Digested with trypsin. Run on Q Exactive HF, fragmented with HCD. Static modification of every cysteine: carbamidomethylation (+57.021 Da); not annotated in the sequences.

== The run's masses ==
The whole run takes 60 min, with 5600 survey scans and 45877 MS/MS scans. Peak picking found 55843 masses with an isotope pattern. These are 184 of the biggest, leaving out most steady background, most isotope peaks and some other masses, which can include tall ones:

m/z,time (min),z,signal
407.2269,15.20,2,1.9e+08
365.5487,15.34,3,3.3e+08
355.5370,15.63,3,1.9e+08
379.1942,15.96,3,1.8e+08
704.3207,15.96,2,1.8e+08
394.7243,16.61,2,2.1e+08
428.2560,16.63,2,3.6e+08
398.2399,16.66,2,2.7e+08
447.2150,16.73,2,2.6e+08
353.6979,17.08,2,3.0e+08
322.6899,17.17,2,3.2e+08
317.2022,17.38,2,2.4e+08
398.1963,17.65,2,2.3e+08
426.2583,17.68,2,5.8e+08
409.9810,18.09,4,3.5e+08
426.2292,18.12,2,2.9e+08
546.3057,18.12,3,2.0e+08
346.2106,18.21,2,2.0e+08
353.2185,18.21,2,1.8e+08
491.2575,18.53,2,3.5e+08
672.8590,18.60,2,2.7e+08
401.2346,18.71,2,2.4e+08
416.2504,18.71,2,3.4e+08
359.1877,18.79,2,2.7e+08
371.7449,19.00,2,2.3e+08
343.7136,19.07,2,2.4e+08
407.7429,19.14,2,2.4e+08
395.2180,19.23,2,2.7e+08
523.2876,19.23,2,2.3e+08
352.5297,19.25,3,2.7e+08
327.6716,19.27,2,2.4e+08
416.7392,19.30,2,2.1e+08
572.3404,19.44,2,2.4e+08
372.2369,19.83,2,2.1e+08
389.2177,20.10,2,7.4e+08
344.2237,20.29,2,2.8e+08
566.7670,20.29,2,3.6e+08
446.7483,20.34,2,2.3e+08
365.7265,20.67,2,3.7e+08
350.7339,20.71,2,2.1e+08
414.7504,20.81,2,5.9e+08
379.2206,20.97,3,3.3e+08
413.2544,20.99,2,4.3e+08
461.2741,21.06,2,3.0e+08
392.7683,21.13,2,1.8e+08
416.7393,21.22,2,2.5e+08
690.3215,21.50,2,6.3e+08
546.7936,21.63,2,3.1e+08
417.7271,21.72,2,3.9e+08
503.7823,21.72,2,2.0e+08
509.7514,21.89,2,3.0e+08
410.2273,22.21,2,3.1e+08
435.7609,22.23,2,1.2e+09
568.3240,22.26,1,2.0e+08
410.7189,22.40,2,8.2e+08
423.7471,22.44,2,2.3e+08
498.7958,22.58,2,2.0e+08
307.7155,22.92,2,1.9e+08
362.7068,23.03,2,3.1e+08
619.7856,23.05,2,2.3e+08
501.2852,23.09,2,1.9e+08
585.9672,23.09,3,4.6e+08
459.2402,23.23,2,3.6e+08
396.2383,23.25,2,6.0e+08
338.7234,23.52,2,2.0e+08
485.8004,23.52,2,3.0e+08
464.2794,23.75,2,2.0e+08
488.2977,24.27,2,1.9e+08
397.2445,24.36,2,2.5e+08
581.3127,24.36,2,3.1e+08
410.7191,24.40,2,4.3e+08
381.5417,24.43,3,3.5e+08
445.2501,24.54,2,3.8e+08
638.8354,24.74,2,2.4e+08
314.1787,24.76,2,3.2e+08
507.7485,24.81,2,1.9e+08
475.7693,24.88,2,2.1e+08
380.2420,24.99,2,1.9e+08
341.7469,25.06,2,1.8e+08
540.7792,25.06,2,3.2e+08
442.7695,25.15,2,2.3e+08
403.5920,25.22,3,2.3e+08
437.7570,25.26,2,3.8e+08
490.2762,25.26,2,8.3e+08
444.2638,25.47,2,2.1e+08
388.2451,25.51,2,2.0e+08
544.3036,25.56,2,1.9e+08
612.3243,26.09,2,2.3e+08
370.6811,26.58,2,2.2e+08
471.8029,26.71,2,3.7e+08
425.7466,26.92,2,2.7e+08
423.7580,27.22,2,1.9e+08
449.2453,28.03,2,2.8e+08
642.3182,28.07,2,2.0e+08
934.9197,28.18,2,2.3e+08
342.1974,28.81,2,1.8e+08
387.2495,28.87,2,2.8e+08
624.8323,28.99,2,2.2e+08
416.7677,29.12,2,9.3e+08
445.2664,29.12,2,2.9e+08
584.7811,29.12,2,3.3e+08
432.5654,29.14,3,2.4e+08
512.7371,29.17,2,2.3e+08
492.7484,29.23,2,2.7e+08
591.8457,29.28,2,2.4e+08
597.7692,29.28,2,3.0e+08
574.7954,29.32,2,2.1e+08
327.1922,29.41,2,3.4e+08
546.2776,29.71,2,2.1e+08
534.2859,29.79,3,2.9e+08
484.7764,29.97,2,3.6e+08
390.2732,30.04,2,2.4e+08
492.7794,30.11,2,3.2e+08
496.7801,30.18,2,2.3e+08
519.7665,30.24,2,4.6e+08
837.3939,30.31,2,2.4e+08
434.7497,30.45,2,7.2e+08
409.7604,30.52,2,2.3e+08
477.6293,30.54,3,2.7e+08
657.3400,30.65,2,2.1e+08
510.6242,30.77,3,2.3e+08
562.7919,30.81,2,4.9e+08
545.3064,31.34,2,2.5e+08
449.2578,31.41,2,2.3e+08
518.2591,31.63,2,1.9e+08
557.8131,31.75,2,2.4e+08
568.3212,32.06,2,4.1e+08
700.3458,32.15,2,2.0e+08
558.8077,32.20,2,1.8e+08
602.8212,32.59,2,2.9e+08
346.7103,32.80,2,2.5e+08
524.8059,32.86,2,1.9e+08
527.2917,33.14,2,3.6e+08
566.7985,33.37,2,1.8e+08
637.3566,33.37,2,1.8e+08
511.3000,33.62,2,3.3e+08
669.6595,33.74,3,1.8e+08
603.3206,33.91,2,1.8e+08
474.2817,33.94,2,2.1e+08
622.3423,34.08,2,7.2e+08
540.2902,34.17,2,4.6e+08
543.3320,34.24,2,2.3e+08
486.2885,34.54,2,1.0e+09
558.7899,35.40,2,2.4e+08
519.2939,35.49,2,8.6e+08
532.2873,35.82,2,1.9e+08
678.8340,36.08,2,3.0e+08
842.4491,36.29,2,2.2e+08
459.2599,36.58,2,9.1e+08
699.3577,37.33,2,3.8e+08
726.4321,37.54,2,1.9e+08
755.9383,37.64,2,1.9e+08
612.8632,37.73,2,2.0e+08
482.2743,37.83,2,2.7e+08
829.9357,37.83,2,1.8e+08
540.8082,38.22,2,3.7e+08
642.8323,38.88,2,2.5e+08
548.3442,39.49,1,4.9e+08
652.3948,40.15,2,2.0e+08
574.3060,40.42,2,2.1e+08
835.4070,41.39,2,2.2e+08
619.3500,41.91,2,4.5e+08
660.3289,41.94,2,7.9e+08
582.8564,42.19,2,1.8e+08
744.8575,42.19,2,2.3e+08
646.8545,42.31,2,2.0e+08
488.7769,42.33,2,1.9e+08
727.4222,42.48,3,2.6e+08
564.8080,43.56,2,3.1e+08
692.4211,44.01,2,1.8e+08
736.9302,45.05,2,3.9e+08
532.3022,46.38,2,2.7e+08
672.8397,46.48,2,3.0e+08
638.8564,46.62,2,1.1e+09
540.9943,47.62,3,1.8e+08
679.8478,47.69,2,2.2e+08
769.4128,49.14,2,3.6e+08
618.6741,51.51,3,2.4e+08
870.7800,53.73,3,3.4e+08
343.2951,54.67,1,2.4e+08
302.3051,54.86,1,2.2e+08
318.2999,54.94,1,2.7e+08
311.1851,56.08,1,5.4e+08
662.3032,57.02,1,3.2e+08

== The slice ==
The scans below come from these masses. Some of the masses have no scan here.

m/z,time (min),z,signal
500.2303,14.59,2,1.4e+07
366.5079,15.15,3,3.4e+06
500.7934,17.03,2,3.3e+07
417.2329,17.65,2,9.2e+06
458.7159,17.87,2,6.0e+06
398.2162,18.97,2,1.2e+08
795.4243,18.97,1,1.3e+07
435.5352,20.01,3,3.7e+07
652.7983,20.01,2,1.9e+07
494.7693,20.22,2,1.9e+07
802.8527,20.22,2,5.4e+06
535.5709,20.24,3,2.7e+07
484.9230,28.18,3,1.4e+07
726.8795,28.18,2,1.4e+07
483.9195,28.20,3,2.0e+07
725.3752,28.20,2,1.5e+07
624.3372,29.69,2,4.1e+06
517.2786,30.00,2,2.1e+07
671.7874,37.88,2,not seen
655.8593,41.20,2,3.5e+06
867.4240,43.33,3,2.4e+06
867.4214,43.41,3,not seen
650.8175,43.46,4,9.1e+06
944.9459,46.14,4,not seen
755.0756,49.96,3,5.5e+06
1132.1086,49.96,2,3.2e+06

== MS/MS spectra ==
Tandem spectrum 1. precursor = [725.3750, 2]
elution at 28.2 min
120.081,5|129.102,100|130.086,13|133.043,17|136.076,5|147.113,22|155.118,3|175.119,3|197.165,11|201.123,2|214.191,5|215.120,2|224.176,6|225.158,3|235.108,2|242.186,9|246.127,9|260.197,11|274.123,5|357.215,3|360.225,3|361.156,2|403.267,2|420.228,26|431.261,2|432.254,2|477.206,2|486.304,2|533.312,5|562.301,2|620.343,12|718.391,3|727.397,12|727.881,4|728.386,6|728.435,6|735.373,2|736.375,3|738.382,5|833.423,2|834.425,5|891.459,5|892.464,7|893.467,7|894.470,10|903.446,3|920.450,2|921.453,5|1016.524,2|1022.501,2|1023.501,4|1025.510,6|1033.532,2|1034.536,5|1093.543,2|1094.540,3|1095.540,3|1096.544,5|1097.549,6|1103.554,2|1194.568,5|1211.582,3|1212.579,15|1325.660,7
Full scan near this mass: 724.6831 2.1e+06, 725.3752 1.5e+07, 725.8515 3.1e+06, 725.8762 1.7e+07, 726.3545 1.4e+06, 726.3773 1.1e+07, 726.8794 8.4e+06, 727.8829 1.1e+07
Interpreted peaks:
147.113 y1
260.197 y2
420.228 y3
533.312 y4
620.343 y5
735.373 y6
891.459 y8
1022.501 y9
1093.543 y10
242.186 b2
357.215 b3
129.102 y1-H2O
130.086 y1-NH3
224.176 b2-H2O
225.158 b2-NH3
214.191 a2
361.156 internal SIC
133.043 immonium C(cam)
Peptide call: KLDAMGVDSICIK [99%]

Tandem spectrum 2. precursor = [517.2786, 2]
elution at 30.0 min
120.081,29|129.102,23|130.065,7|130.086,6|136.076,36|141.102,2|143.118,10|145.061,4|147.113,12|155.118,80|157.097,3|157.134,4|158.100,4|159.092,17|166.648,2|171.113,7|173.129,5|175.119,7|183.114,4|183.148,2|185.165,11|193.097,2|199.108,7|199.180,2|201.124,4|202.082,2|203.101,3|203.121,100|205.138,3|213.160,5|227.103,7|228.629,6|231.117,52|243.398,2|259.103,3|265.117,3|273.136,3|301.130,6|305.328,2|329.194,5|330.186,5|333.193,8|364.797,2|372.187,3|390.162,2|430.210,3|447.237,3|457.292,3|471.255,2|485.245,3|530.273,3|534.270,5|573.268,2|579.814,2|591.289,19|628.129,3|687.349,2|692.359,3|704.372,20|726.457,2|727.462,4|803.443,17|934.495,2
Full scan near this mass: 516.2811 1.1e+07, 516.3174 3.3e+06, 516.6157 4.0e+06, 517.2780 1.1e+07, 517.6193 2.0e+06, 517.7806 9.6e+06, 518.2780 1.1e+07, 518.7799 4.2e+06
Interpreted peaks:
147.113 y1
333.193 y2
447.237 y3
534.270 y4
591.289 y5
704.372 y6
803.443 y7
231.117 b2
330.186 b3
129.102 y1-H2O
130.086 y1-NH3
430.210 y3-NH3
687.349 y6-NH3
203.121 a2
143.118 internal LG-CO
145.061 internal GS
171.113 internal LG
185.165 internal VL-CO
202.082 internal SN
213.160 internal VL
259.103 internal GSN
273.136 internal NW-CO
301.130 internal NW
372.187 internal LGSN
159.092 immonium W
Peptide call: VMVLGSNWK [99%]

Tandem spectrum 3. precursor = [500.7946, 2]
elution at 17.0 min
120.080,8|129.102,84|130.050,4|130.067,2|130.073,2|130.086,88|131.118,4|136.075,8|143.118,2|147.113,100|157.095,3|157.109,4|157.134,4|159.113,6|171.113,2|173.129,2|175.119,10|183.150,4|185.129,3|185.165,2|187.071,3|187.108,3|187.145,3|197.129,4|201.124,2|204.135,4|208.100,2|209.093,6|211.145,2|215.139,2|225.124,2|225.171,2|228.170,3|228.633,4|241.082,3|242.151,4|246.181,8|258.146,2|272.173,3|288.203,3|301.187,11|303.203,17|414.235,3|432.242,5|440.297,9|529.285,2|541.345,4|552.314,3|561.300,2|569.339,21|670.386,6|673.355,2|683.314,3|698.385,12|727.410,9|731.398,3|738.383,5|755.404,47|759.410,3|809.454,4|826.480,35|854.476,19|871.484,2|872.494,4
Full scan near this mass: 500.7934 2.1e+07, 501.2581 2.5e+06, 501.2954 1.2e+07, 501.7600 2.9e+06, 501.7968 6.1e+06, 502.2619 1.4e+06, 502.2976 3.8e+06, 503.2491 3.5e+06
Interpreted peaks:
147.113 y1
246.181 y2
303.203 y3
432.242 y4
731.398 y7
440.297 b4
569.339 b5
698.385 b6
755.404 b7
854.476 b8
129.102 y1-H2O
130.086 y1-NH3
228.170 y2-H2O
414.235 y4-H2O
552.314 b5-NH3
738.383 b7-NH3
541.345 a5
670.386 a6
727.410 a7
826.480 a8
143.118 internal LG-CO
157.095 internal GV
171.113 internal LG
187.071 internal EG
Peptide call: RLGLEEGVK [99%]

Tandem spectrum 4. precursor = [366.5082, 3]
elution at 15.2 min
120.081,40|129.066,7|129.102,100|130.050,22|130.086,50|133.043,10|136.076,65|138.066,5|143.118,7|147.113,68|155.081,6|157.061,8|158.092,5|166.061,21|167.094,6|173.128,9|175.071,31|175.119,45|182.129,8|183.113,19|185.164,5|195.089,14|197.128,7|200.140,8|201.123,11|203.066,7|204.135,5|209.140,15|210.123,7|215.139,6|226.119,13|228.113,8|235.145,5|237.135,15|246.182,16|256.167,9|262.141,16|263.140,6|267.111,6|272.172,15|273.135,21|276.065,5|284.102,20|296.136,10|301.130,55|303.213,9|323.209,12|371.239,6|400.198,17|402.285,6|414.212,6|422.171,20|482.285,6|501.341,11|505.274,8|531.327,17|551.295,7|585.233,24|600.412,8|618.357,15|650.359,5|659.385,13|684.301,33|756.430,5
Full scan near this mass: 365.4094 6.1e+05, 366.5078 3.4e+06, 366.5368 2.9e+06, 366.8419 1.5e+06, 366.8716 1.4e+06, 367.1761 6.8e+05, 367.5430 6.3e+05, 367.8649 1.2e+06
Interpreted peaks:
147.113 y1
262.141 y2
422.171 y3
585.233 y4
684.301 y5
414.212 b3
129.102 y1-H2O
130.086 y1-NH3
400.198 internal YHV
133.043 immonium C(cam)
136.076 immonium Y
Peptide call: IYHVYCDK [99%]

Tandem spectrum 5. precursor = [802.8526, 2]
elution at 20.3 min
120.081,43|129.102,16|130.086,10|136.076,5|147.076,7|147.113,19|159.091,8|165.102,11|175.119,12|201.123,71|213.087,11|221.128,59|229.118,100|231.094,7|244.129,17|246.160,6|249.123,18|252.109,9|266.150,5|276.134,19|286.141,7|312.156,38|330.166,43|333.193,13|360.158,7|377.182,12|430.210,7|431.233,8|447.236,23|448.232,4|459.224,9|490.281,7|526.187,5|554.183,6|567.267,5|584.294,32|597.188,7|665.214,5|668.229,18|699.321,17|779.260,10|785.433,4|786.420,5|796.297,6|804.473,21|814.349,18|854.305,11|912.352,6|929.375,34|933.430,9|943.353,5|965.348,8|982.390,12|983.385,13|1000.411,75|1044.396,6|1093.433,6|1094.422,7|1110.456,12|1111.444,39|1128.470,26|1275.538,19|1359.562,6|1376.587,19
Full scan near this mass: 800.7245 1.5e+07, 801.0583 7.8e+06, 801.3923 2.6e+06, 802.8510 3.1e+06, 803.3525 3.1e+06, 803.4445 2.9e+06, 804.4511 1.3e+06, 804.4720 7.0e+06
Interpreted peaks:
147.113 y1
333.193 y2
447.236 y3
584.294 y4
699.321 y5
814.349 y6
929.375 y7
1000.411 y8
1128.470 y9
1275.538 y10
1376.587 y11
229.118 b2
330.166 b3
129.102 y1-H2O
130.086 y1-NH3
430.210 y3-NH3
567.267 y4-NH3
912.352 y7-NH3
983.385 y8-NH3
1110.456 y9-H2O
1111.444 y9-NH3
1359.562 y11-NH3
312.156 b3-H2O
459.224 b4-H2O
201.123 a2
221.128 internal TF-CO
249.123 internal TF
252.109 internal HN
276.134 internal FQ
377.182 internal TFQ
120.081 immonium F
159.091 immonium W
Peptide call: VETFQADDDHNWK [99%]

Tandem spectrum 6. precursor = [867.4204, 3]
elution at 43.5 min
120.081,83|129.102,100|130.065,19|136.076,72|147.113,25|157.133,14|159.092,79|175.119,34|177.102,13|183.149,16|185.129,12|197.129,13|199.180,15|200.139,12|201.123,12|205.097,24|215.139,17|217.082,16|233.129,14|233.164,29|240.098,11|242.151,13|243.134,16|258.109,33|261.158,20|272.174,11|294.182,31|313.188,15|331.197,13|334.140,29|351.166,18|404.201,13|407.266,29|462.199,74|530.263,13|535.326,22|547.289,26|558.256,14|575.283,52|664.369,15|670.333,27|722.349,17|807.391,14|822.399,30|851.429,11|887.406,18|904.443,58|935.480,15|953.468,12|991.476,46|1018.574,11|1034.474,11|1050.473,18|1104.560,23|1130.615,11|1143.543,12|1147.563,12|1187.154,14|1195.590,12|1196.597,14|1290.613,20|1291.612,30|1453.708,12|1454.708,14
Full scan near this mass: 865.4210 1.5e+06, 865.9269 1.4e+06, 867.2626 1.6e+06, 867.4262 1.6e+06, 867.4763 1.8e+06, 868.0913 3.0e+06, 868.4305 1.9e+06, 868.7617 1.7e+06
Interpreted peaks:
175.119 y1
670.333 y5
807.391 y6
404.201 y6++
904.443 y7
991.476 y8
1104.560 y9
1453.708 y11
261.158 b2
887.406 b7
1034.474 b8
1147.563 b9
233.164 a2
120.081 immonium F
136.076 immonium Y
159.092 immonium W
1454.708 y11 13C
Peptide call: IFPYHNDFIYWLSPHGYQFR [99%]

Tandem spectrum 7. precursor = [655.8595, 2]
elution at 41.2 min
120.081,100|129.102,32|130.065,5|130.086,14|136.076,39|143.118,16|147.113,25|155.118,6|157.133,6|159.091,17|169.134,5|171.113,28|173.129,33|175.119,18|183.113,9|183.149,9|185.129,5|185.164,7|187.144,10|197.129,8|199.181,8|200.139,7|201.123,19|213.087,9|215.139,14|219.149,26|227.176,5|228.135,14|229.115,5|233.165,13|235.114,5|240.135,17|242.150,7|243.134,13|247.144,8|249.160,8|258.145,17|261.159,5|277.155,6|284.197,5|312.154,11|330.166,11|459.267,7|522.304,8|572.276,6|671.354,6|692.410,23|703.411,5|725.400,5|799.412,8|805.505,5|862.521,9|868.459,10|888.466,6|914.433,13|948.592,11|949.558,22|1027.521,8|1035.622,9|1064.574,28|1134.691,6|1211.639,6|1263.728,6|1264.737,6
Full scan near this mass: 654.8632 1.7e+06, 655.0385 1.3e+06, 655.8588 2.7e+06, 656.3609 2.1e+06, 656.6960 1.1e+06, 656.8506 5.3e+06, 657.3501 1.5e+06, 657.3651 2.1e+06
Interpreted peaks:
175.119 y1
671.354 y5
799.412 y6
914.433 y7
1027.521 y8
171.113 b2
284.197 b3
143.118 a2
120.081 immonium F
136.076 immonium Y
Peptide call: LGLLDQVFYSR [99%]
Probably mixed in: LGSLESIEVSPHLLELVK/3 at m/z 655.04, with y1 147.113, b3 258.145, y8 948.592, y9 1035.622, y10 1134.691, y11 1263.728

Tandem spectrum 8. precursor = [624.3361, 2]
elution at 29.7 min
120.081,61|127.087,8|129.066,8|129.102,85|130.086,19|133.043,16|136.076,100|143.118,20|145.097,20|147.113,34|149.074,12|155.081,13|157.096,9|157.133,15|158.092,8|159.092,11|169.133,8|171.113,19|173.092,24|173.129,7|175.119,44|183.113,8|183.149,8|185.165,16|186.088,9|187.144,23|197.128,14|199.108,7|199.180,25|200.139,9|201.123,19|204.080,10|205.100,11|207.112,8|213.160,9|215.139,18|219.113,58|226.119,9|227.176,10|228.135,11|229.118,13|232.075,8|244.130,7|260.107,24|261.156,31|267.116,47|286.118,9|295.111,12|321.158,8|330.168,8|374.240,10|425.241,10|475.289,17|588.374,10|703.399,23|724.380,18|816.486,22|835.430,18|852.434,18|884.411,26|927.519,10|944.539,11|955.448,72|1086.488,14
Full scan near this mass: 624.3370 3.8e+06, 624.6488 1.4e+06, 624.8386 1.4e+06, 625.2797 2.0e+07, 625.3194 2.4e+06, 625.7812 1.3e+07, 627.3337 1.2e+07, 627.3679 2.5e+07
Interpreted peaks:
147.113 y1
261.156 y2
374.240 y3
475.289 y4
588.374 y5
703.399 y6
816.486 y7
944.539 y8
173.092 b2
129.102 y1-H2O
130.086 y1-NH3
244.130 y2-NH3
927.519 y8-NH3
155.081 b2-H2O
145.097 a2
330.168 internal DIT
Peptide call: ATMQIDITINK [99%]
Probably mixed in: YMACCLLYR/2 at m/z 625.28, with y1 175.119, b2 295.111, y5 724.380, y6 884.411, y7 955.448, y8 1086.488

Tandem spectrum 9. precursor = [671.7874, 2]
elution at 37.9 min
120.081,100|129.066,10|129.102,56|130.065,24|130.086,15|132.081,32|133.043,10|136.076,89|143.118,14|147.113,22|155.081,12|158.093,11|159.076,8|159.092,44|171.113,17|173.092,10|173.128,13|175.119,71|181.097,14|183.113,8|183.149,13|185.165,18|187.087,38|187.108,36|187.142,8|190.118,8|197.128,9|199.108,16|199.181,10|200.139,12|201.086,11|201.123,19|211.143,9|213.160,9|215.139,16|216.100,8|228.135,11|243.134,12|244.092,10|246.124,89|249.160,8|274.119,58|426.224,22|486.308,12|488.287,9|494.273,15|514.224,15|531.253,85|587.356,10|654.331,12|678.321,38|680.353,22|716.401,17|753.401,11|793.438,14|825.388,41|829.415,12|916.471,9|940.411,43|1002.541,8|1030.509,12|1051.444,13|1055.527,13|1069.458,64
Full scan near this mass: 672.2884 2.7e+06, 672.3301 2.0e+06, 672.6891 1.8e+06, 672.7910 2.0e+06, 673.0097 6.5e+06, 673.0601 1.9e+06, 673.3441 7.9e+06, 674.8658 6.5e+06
Interpreted peaks:
175.119 y1
531.253 y5
678.321 y6
825.388 y7
940.411 y8
1069.458 y9
274.119 b2
158.093 y1-NH3
514.224 y5-NH3
1051.444 y9-H2O
246.124 a2
155.081 internal PG
120.081 immonium F
159.092 immonium W
Peptide call: SWEDFFPGSDR [99%]

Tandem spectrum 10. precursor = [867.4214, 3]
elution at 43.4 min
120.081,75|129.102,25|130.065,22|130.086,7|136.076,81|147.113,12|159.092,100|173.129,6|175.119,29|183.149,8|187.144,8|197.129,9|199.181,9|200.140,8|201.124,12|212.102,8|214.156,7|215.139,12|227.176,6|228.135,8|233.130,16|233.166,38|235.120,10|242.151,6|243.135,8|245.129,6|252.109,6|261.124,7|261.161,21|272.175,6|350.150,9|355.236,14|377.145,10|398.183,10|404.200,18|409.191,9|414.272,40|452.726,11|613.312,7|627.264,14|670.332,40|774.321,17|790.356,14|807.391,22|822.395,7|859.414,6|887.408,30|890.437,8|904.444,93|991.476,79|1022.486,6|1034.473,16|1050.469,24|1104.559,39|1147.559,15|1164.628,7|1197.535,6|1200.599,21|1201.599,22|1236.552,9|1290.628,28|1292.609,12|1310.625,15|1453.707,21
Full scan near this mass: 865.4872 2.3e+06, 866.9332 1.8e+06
The same precursor as scan 6 and at about the same time. Recurring here: that scan's y1, y5, y6, y6++, y7, y8, y9 and y11.
Interpreted peaks:
175.119 y1
613.312 y4
670.332 y5
807.391 y6
404.200 y6++
904.444 y7
452.726 y7++
991.476 y8
1104.559 y9
1453.707 y11
261.161 b2
887.408 b7
1034.473 b8
1147.559 b9
1310.625 b10
1292.609 b10-H2O
233.166 a2
859.414 a7
173.129 internal LS-CO
201.124 internal LS
233.130 internal PY-CO
235.120 internal PH
245.129 internal FP
252.109 internal HN
261.124 internal PY
350.150 internal YW
377.145 internal NDF
398.183 internal PYH
774.321 internal PYHNDF
120.081 immonium F
136.076 immonium Y
159.092 immonium W
Peptide call: IFPYHNDFIYWLSPHGYQFR [99%]

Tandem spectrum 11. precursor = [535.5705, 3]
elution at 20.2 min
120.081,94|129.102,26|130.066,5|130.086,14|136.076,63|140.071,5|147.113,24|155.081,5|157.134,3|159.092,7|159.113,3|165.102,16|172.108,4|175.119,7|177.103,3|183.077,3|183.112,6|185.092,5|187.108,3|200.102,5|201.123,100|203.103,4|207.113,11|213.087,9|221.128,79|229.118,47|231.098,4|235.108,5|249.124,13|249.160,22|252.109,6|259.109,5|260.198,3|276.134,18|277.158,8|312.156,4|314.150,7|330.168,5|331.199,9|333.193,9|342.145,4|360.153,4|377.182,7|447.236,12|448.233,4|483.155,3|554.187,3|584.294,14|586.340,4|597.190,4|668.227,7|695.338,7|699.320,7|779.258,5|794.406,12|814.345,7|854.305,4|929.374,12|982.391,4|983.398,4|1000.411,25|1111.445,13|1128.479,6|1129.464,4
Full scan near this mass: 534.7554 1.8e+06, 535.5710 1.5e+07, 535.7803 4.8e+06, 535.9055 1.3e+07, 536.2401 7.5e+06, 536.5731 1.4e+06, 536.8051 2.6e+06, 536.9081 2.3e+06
Same neutral mass as scan 5, in a different charge state and at about the same time. Shared peaks include that scan's y2, y3, y4, y5, y6, y7, y8 and y9.
Interpreted peaks:
147.113 y1
333.193 y2
447.236 y3
584.294 y4
699.320 y5
814.345 y6
929.374 y7
1000.411 y8
1128.479 y9
229.118 b2
330.168 b3
129.102 y1-H2O
130.086 y1-NH3
982.391 y8-H2O
1111.445 y9-NH3
312.156 b3-H2O
201.123 a2
172.108 internal QA-CO
200.102 internal QA
203.103 internal ET-CO
213.087 internal ET-H2O
221.128 internal TF-CO
231.098 internal ET
249.124 internal TF
252.109 internal HN
276.134 internal FQ
377.182 internal TFQ
120.081 immonium F
159.092 immonium W
983.398 y8-H2O 13C
Peptide call: VETFQADDDHNWK [99%]

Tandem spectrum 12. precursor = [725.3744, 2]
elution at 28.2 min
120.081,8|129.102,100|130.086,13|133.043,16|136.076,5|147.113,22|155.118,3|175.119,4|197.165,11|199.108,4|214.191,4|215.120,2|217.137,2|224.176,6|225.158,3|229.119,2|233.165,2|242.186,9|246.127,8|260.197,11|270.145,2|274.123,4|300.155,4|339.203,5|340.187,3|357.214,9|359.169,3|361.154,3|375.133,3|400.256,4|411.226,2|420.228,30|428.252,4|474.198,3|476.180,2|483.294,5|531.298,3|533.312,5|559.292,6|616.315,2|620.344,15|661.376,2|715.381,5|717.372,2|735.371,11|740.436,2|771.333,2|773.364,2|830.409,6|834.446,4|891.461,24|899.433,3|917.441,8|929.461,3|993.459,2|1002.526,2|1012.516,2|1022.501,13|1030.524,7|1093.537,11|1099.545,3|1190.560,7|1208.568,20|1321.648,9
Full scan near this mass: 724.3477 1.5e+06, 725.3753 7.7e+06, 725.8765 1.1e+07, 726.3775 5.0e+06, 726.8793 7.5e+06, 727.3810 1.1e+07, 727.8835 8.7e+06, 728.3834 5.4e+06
The same precursor as scan 1 and at about the same time. Shared peaks include that scan's y2, y3, y4, y5, y6, y8, y9 and y10.
Interpreted peaks:
147.113 y1
260.197 y2
420.228 y3
533.312 y4
620.344 y5
735.371 y6
834.446 y7
891.461 y8
1022.501 y9
1093.537 y10
1208.568 y11
1321.648 y12
242.186 b2
357.214 b3
428.252 b4
559.292 b5
616.315 b6
715.381 b7
830.409 b8
917.441 b9
1030.524 b10
1190.560 b11
129.102 y1-H2O
130.086 y1-NH3
224.176 b2-H2O
225.158 b2-NH3
339.203 b3-H2O
340.187 b3-NH3
411.226 b4-NH3
899.433 b9-H2O
1012.516 b10-H2O
214.191 a2
400.256 a4
531.298 a5
1002.526 a10
229.119 internal LD
246.127 internal IC-CO
274.123 internal IC
300.155 internal LDA
361.154 internal SIC
375.133 internal DAMG
476.180 internal DSIC
133.043 immonium C(cam)
Peptide call: KLDAMGVDSICIK [99%]

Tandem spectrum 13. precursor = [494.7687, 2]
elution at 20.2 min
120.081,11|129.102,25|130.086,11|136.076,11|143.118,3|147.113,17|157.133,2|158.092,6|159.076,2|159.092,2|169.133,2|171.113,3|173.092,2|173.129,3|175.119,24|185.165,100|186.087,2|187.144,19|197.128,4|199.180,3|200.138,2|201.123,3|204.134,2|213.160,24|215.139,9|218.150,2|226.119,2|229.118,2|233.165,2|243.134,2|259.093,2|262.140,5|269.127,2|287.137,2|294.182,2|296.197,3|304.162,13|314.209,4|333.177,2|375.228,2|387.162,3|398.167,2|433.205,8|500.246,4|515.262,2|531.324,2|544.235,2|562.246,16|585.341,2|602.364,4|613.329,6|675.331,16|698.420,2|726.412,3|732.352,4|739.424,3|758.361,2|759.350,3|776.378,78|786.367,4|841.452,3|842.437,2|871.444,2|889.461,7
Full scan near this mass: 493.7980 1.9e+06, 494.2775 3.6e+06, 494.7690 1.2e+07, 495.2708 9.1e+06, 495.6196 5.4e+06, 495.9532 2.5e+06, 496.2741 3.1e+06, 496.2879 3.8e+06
Interpreted peaks:
175.119 y1
304.162 y2
433.205 y3
562.246 y4
675.331 y5
776.378 y6
889.461 y7
213.160 b2
314.209 b3
158.092 y1-NH3
287.137 y2-NH3
544.235 y4-H2O
758.361 y6-H2O
759.350 y6-NH3
871.444 y7-H2O
296.197 b3-H2O
185.165 a2
187.144 internal IT-CO
197.128 internal IT-H2O
215.139 internal IT
243.134 internal LE
259.093 internal EE
Peptide call: VITLEEER [99%]

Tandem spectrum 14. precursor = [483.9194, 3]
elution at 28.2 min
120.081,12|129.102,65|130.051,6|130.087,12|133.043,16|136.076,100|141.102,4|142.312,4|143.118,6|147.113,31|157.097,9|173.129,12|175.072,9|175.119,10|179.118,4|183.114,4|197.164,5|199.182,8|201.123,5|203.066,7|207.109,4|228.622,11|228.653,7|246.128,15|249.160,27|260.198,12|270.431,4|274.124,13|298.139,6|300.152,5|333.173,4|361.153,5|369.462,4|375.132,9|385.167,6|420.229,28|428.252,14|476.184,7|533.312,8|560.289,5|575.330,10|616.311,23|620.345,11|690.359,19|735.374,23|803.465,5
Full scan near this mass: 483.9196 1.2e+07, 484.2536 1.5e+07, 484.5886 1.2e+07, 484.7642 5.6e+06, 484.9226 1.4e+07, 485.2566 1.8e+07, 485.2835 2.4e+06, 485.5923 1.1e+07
Same neutral mass as scan 1, in a different charge state and at about the same time. Shared peaks include scan 1's y1, y2, y3, y4, y5 and y6.
Interpreted peaks:
147.113 y1
260.198 y2
420.229 y3
533.312 y4
620.345 y5
735.374 y6
428.252 b4
616.311 b6
129.102 y1-H2O
130.087 y1-NH3
361.153 internal SIC
375.132 internal DAMG
476.184 internal DSIC
133.043 immonium C(cam)
Peptide call: KLDAMGVDSICIK [99%]

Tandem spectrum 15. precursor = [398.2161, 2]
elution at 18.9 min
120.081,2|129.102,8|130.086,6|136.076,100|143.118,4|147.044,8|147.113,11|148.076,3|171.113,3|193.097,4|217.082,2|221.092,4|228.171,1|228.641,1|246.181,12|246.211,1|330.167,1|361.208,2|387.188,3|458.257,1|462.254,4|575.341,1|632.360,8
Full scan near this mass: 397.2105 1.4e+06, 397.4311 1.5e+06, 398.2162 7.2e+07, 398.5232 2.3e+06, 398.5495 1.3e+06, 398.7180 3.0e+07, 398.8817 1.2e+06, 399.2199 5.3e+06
Interpreted peaks:
147.113 y1
246.181 y2
361.208 y3
462.254 y4
575.341 y5
632.360 y6
221.092 b2
129.102 y1-H2O
130.086 y1-NH3
228.171 y2-H2O
193.097 a2
143.118 internal GI-CO
171.113 internal GI
217.082 internal TD
330.167 internal ITD
387.188 internal GITD
136.076 immonium Y
Peptide call: YGITDVK [99%]

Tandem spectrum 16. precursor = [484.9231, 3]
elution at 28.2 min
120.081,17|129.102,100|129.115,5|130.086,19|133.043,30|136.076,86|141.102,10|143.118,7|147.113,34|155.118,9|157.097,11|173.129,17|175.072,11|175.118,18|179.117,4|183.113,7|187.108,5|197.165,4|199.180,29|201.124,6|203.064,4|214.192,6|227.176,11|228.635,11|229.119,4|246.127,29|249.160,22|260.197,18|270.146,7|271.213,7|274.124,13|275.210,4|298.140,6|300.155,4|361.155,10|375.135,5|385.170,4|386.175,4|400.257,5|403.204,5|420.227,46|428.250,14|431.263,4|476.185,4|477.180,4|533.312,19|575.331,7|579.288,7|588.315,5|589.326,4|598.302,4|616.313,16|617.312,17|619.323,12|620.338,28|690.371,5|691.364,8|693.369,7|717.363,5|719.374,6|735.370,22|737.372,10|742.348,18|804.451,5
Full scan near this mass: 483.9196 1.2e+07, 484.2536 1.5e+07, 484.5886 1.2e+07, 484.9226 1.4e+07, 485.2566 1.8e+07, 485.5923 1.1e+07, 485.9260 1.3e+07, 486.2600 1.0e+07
Interpreted peaks:
147.113 y1
260.197 y2
420.227 y3
533.312 y4
620.338 y5
735.370 y6
428.250 b4
616.313 b6
129.102 y1-H2O
130.086 y1-NH3
403.204 y3-NH3
717.363 y6-H2O
598.302 b6-H2O
214.192 a2
400.257 a4
588.315 a6
300.155 internal LDA
361.155 internal SIC
375.135 internal DAMG
133.043 immonium C(cam)
617.312 b6 13C
Peptide call: KLDAMGVDSICIK isolated at M+3 [99%]

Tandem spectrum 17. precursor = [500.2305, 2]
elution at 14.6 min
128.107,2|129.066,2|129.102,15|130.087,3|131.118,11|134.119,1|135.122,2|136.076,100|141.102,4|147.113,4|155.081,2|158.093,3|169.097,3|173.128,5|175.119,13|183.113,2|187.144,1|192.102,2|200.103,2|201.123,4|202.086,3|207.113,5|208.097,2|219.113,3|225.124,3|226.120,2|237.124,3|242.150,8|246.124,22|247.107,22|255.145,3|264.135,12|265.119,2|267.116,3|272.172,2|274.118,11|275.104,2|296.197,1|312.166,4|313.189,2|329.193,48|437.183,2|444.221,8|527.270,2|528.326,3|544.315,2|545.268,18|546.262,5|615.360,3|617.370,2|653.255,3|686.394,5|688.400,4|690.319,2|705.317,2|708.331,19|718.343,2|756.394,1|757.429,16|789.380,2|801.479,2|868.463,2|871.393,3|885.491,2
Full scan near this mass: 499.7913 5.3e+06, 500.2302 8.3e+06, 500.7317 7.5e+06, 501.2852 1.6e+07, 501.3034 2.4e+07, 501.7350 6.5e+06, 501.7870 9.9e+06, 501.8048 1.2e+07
Interpreted peaks:
175.119 y1
272.172 y2
329.193 y3
444.221 y4
545.268 y5
708.331 y6
871.393 y7
158.093 y1-NH3
255.145 y2-NH3
312.166 y3-NH3
690.319 y6-H2O
274.118 b2-H2O
275.104 b2-NH3
437.183 b3-H2O
653.255 b5-H2O
264.135 a2
155.081 internal GP
237.124 internal YT-CO
247.107 internal YT-H2O
265.119 internal YT
136.076 immonium Y
Peptide call: QYYTDGPR [99%]

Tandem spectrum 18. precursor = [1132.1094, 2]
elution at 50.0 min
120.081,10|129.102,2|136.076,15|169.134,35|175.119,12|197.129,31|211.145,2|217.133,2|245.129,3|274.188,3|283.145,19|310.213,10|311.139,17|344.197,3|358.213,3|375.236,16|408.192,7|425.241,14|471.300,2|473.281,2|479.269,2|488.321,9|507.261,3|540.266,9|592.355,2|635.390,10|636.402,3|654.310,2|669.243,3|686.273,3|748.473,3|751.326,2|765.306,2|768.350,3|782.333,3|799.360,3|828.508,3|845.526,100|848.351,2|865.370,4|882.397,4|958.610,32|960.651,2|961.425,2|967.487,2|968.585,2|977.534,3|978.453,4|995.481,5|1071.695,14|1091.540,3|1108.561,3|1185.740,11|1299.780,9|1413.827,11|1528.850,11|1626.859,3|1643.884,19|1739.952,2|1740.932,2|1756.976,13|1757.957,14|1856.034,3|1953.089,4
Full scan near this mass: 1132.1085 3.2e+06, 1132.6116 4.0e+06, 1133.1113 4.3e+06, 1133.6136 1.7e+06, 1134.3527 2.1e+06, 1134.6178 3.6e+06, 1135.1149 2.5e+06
Interpreted peaks:
175.119 y1
274.188 y2
375.236 y3
488.321 y4
635.390 y5
748.473 y6
845.526 y7
958.610 y8
1071.695 y9
1185.740 y10
1299.780 y11
1413.827 y12
1528.850 y13
1643.884 y14
1756.976 y15
1856.034 y16
1953.089 y17
311.139 b2
408.192 b3
507.261 b4
358.213 y3-NH3
828.508 y7-NH3
1626.859 y14-NH3
283.145 a2
479.269 a4
169.134 internal PV-CO
197.129 internal PV
211.145 internal LP
217.133 internal FP-CO
245.129 internal FP
310.213 internal PVL
344.197 internal FPV
425.241 internal PVLD
471.300 internal LPLF
540.266 internal PVLDD
654.310 internal PVLDDN
120.081 immonium F
136.076 immonium Y
Peptide call: YFPVLDDNNNLLPLFITVR [99%]

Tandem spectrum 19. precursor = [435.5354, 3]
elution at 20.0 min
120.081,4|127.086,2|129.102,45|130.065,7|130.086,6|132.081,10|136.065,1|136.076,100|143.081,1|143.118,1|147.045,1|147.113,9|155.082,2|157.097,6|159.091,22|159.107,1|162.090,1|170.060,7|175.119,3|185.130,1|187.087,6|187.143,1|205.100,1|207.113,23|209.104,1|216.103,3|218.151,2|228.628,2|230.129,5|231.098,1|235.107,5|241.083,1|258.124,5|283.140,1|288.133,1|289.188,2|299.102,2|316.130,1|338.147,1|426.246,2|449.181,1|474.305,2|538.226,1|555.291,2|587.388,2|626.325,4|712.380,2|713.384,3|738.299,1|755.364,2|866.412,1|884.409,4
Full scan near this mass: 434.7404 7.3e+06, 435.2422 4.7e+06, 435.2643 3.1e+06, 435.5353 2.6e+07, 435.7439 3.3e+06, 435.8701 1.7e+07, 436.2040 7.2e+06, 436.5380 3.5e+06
Interpreted peaks:
147.113 y1
218.151 y2
289.188 y3
426.246 y4
555.291 y5
626.325 y6
755.364 y7
884.409 y8
235.107 b2
129.102 y1-H2O
130.086 y1-NH3
866.412 y8-H2O
207.113 a2
143.081 internal AA
209.104 internal HA
230.129 internal AW-CO
258.124 internal AW
288.133 internal WE-CO
316.130 internal WE
338.147 internal AEH
136.076 immonium Y
159.091 immonium W
Peptide call: YAWEEAEHAAK [99%]

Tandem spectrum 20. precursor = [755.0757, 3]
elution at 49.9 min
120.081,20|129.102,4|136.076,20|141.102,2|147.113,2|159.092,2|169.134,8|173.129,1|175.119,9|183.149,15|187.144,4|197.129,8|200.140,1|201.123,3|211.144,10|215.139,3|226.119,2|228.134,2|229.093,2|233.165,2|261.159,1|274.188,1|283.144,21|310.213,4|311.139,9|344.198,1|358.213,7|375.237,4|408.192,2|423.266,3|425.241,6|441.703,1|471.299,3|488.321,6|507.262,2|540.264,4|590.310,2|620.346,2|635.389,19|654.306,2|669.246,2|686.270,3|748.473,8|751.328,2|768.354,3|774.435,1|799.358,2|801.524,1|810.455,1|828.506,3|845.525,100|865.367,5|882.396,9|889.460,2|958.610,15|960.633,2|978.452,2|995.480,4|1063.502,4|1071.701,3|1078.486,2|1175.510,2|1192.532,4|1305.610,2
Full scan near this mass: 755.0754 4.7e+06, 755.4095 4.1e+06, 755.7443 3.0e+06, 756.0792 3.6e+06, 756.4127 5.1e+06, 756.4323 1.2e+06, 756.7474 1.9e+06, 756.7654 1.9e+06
Same neutral mass as scan 18, in a different charge state and at about the same time. The peaks in common include that scan's y2, y3, y4, y5, y6, y7, y8 and y9.
Interpreted peaks:
175.119 y1
274.188 y2
375.237 y3
488.321 y4
635.389 y5
748.473 y6
845.525 y7
423.266 y7++
958.610 y8
1071.701 y9
311.139 b2
408.192 b3
507.262 b4
620.346 b5
1078.486 b9
1192.532 b10
1305.610 b11
358.213 y3-NH3
828.506 y7-NH3
1175.510 b10-NH3
283.144 a2
169.134 internal PV-CO
173.129 internal TV-CO
183.149 internal LP-CO
187.144 internal IT-CO
197.129 internal PV
200.140 internal NL-CO
201.123 internal TV
211.144 internal LP
215.139 internal IT
228.134 internal NL
229.093 internal NN
233.165 internal LF-CO
261.159 internal LF
310.213 internal PVL
344.198 internal FPV
425.241 internal PVLD
471.299 internal LPLF
540.264 internal PVLDD
654.306 internal PVLDDN
120.081 immonium F
136.076 immonium Y
Peptide call: YFPVLDDNNNLLPLFITVR [99%]

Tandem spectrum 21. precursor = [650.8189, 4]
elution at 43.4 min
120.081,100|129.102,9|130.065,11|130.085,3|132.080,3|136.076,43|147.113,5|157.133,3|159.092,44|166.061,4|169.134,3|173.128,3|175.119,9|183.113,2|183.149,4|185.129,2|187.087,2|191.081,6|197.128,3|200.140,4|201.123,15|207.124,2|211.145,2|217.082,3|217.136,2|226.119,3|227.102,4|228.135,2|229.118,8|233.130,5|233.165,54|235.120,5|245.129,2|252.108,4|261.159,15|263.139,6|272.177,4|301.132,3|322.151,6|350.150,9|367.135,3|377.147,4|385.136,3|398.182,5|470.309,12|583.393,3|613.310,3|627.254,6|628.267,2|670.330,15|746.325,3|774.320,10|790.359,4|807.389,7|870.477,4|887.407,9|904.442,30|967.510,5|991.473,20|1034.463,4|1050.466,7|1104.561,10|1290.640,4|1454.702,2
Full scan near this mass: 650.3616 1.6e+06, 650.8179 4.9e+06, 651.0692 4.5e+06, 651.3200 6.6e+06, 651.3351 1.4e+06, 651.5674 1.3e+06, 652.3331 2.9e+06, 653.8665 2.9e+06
The same neutral mass as scan 10, at another charge and at about the same time. The peaks in common include that scan's b8, y1, y4, y5, y6, y7, y8 and y9.
Interpreted peaks:
175.119 y1
613.310 y4
670.330 y5
807.389 y6
904.442 y7
991.473 y8
1104.561 y9
1290.640 y10
261.159 b2
887.407 b7
1034.463 b8
790.359 y6-NH3
233.165 a2
173.128 internal LS-CO
183.113 internal LS-H2O
201.123 internal LS
207.124 internal PH-CO
217.136 internal FP-CO
235.120 internal PH
245.129 internal FP
252.108 internal HN
301.132 internal YH
322.151 internal SPH
350.150 internal YW
367.135 internal HND
377.147 internal NDF
398.182 internal PYH
627.254 internal PYHND
774.320 internal PYHNDF
120.081 immonium F
136.076 immonium Y
159.092 immonium W
Peptide call: IFPYHNDFIYWLSPHGYQFR [99%]

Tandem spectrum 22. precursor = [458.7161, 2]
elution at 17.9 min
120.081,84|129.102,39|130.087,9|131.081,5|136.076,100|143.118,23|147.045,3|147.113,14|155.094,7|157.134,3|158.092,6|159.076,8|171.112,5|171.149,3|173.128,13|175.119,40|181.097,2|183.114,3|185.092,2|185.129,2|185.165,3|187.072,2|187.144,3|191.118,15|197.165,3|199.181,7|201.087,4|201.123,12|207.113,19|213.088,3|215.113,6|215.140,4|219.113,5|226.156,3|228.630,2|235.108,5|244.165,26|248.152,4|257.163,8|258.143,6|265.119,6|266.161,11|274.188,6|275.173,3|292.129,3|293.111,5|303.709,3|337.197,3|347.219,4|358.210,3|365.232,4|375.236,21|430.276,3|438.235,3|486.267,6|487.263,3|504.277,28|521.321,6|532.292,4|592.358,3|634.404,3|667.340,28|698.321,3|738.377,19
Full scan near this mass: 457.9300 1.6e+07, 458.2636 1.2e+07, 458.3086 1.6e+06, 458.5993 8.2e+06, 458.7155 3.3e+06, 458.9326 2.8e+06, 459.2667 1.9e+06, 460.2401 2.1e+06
Interpreted peaks:
147.113 y1
275.173 y2
438.235 y3
698.321 y5
219.113 b2
129.102 y1-H2O
130.087 y1-NH3
257.163 y2-H2O
258.143 y2-NH3
191.118 a2
120.081 immonium F
136.076 immonium Y
Peptide call: FAEMYQK [95%]
Probably mixed in: HKVVGIAYETVR/3 at m/z 457.93, with y1 175.119, b2 266.161, y2 274.188, b3 365.232, y3 375.236, y4 504.277, b5 521.321, b6 634.404, y5 667.340, y6 738.377

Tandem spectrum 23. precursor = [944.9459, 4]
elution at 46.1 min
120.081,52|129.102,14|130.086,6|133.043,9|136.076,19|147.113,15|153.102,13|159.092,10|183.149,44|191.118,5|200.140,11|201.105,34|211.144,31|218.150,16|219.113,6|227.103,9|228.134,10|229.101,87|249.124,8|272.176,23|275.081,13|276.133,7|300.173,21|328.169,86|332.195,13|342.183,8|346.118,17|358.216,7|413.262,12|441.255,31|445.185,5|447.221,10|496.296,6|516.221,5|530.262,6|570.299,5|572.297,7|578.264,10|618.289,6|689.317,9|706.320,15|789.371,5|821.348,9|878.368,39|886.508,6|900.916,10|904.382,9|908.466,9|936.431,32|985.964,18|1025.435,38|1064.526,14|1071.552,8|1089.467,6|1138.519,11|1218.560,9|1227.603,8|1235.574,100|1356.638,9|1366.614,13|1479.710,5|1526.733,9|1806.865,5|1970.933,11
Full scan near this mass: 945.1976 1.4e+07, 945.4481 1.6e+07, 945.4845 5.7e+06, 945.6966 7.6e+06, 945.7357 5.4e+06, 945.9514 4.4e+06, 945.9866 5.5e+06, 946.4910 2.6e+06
Interpreted peaks:
147.113 y1
218.150 y2
447.221 y4
578.264 y5
706.320 y6
821.348 y7
878.368 y8
1025.435 y9
1138.519 y10
1235.574 y11
618.289 y11++
1366.614 y12
1479.710 y13
1806.865 y16
219.113 b2
332.195 b3
570.299 b5
1064.526 b11
1227.603 b12
1356.638 b13
1526.733 b15
900.916 b17++
936.431 b18++
1970.933 b19
985.964 b19++
129.102 y1-H2O
130.086 y1-NH3
200.140 y2-H2O
1218.560 y11-NH3
201.105 b2-H2O
191.118 a2
183.149 internal PL-CO
211.144 internal PL
229.101 internal PM
275.081 internal CN
328.169 internal VPM
342.183 internal LMP
346.118 internal CNA
358.216 internal PLF
441.255 internal PMVL
445.185 internal GICN
530.262 internal PLFGD
572.297 internal PMVLM
120.081 immonium F
133.043 immonium C(cam)
136.076 immonium Y
Peptide call: AFITHGGSHGVYEGICNAVPMVLMPLFGDQMDNAK [99%]

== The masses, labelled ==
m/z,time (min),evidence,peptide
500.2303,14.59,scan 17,QYYTDGPR
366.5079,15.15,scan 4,IYHVYCDK
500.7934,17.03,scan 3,RLGLEEGVK
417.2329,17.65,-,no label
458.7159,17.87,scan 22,FAEMYQK
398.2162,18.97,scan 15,YGITDVK
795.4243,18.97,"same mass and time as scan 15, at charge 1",YGITDVK
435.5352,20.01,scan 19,YAWEEAEHAAK
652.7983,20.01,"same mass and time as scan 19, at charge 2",YAWEEAEHAAK
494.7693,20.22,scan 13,VITLEEER
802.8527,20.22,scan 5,VETFQADDDHNWK
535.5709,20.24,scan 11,VETFQADDDHNWK
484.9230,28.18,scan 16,KLDAMGVDSICIK isolated at M+3
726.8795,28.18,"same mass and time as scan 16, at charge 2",KLDAMGVDSICIK isolated at M+3
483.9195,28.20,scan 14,KLDAMGVDSICIK
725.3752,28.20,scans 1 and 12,KLDAMGVDSICIK
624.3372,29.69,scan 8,ATMQIDITINK
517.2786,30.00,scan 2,VMVLGSNWK
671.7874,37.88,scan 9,SWEDFFPGSDR
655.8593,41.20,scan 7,LGLLDQVFYSR
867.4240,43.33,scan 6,IFPYHNDFIYWLSPHGYQFR
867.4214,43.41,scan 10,IFPYHNDFIYWLSPHGYQFR
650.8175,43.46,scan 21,IFPYHNDFIYWLSPHGYQFR
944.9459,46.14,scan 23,AFITHGGSHGVYEGICNAVPMVLMPLFGDQMDNAK
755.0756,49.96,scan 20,YFPVLDDNNNLLPLFITVR
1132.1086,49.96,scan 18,YFPVLDDNNNLLPLFITVR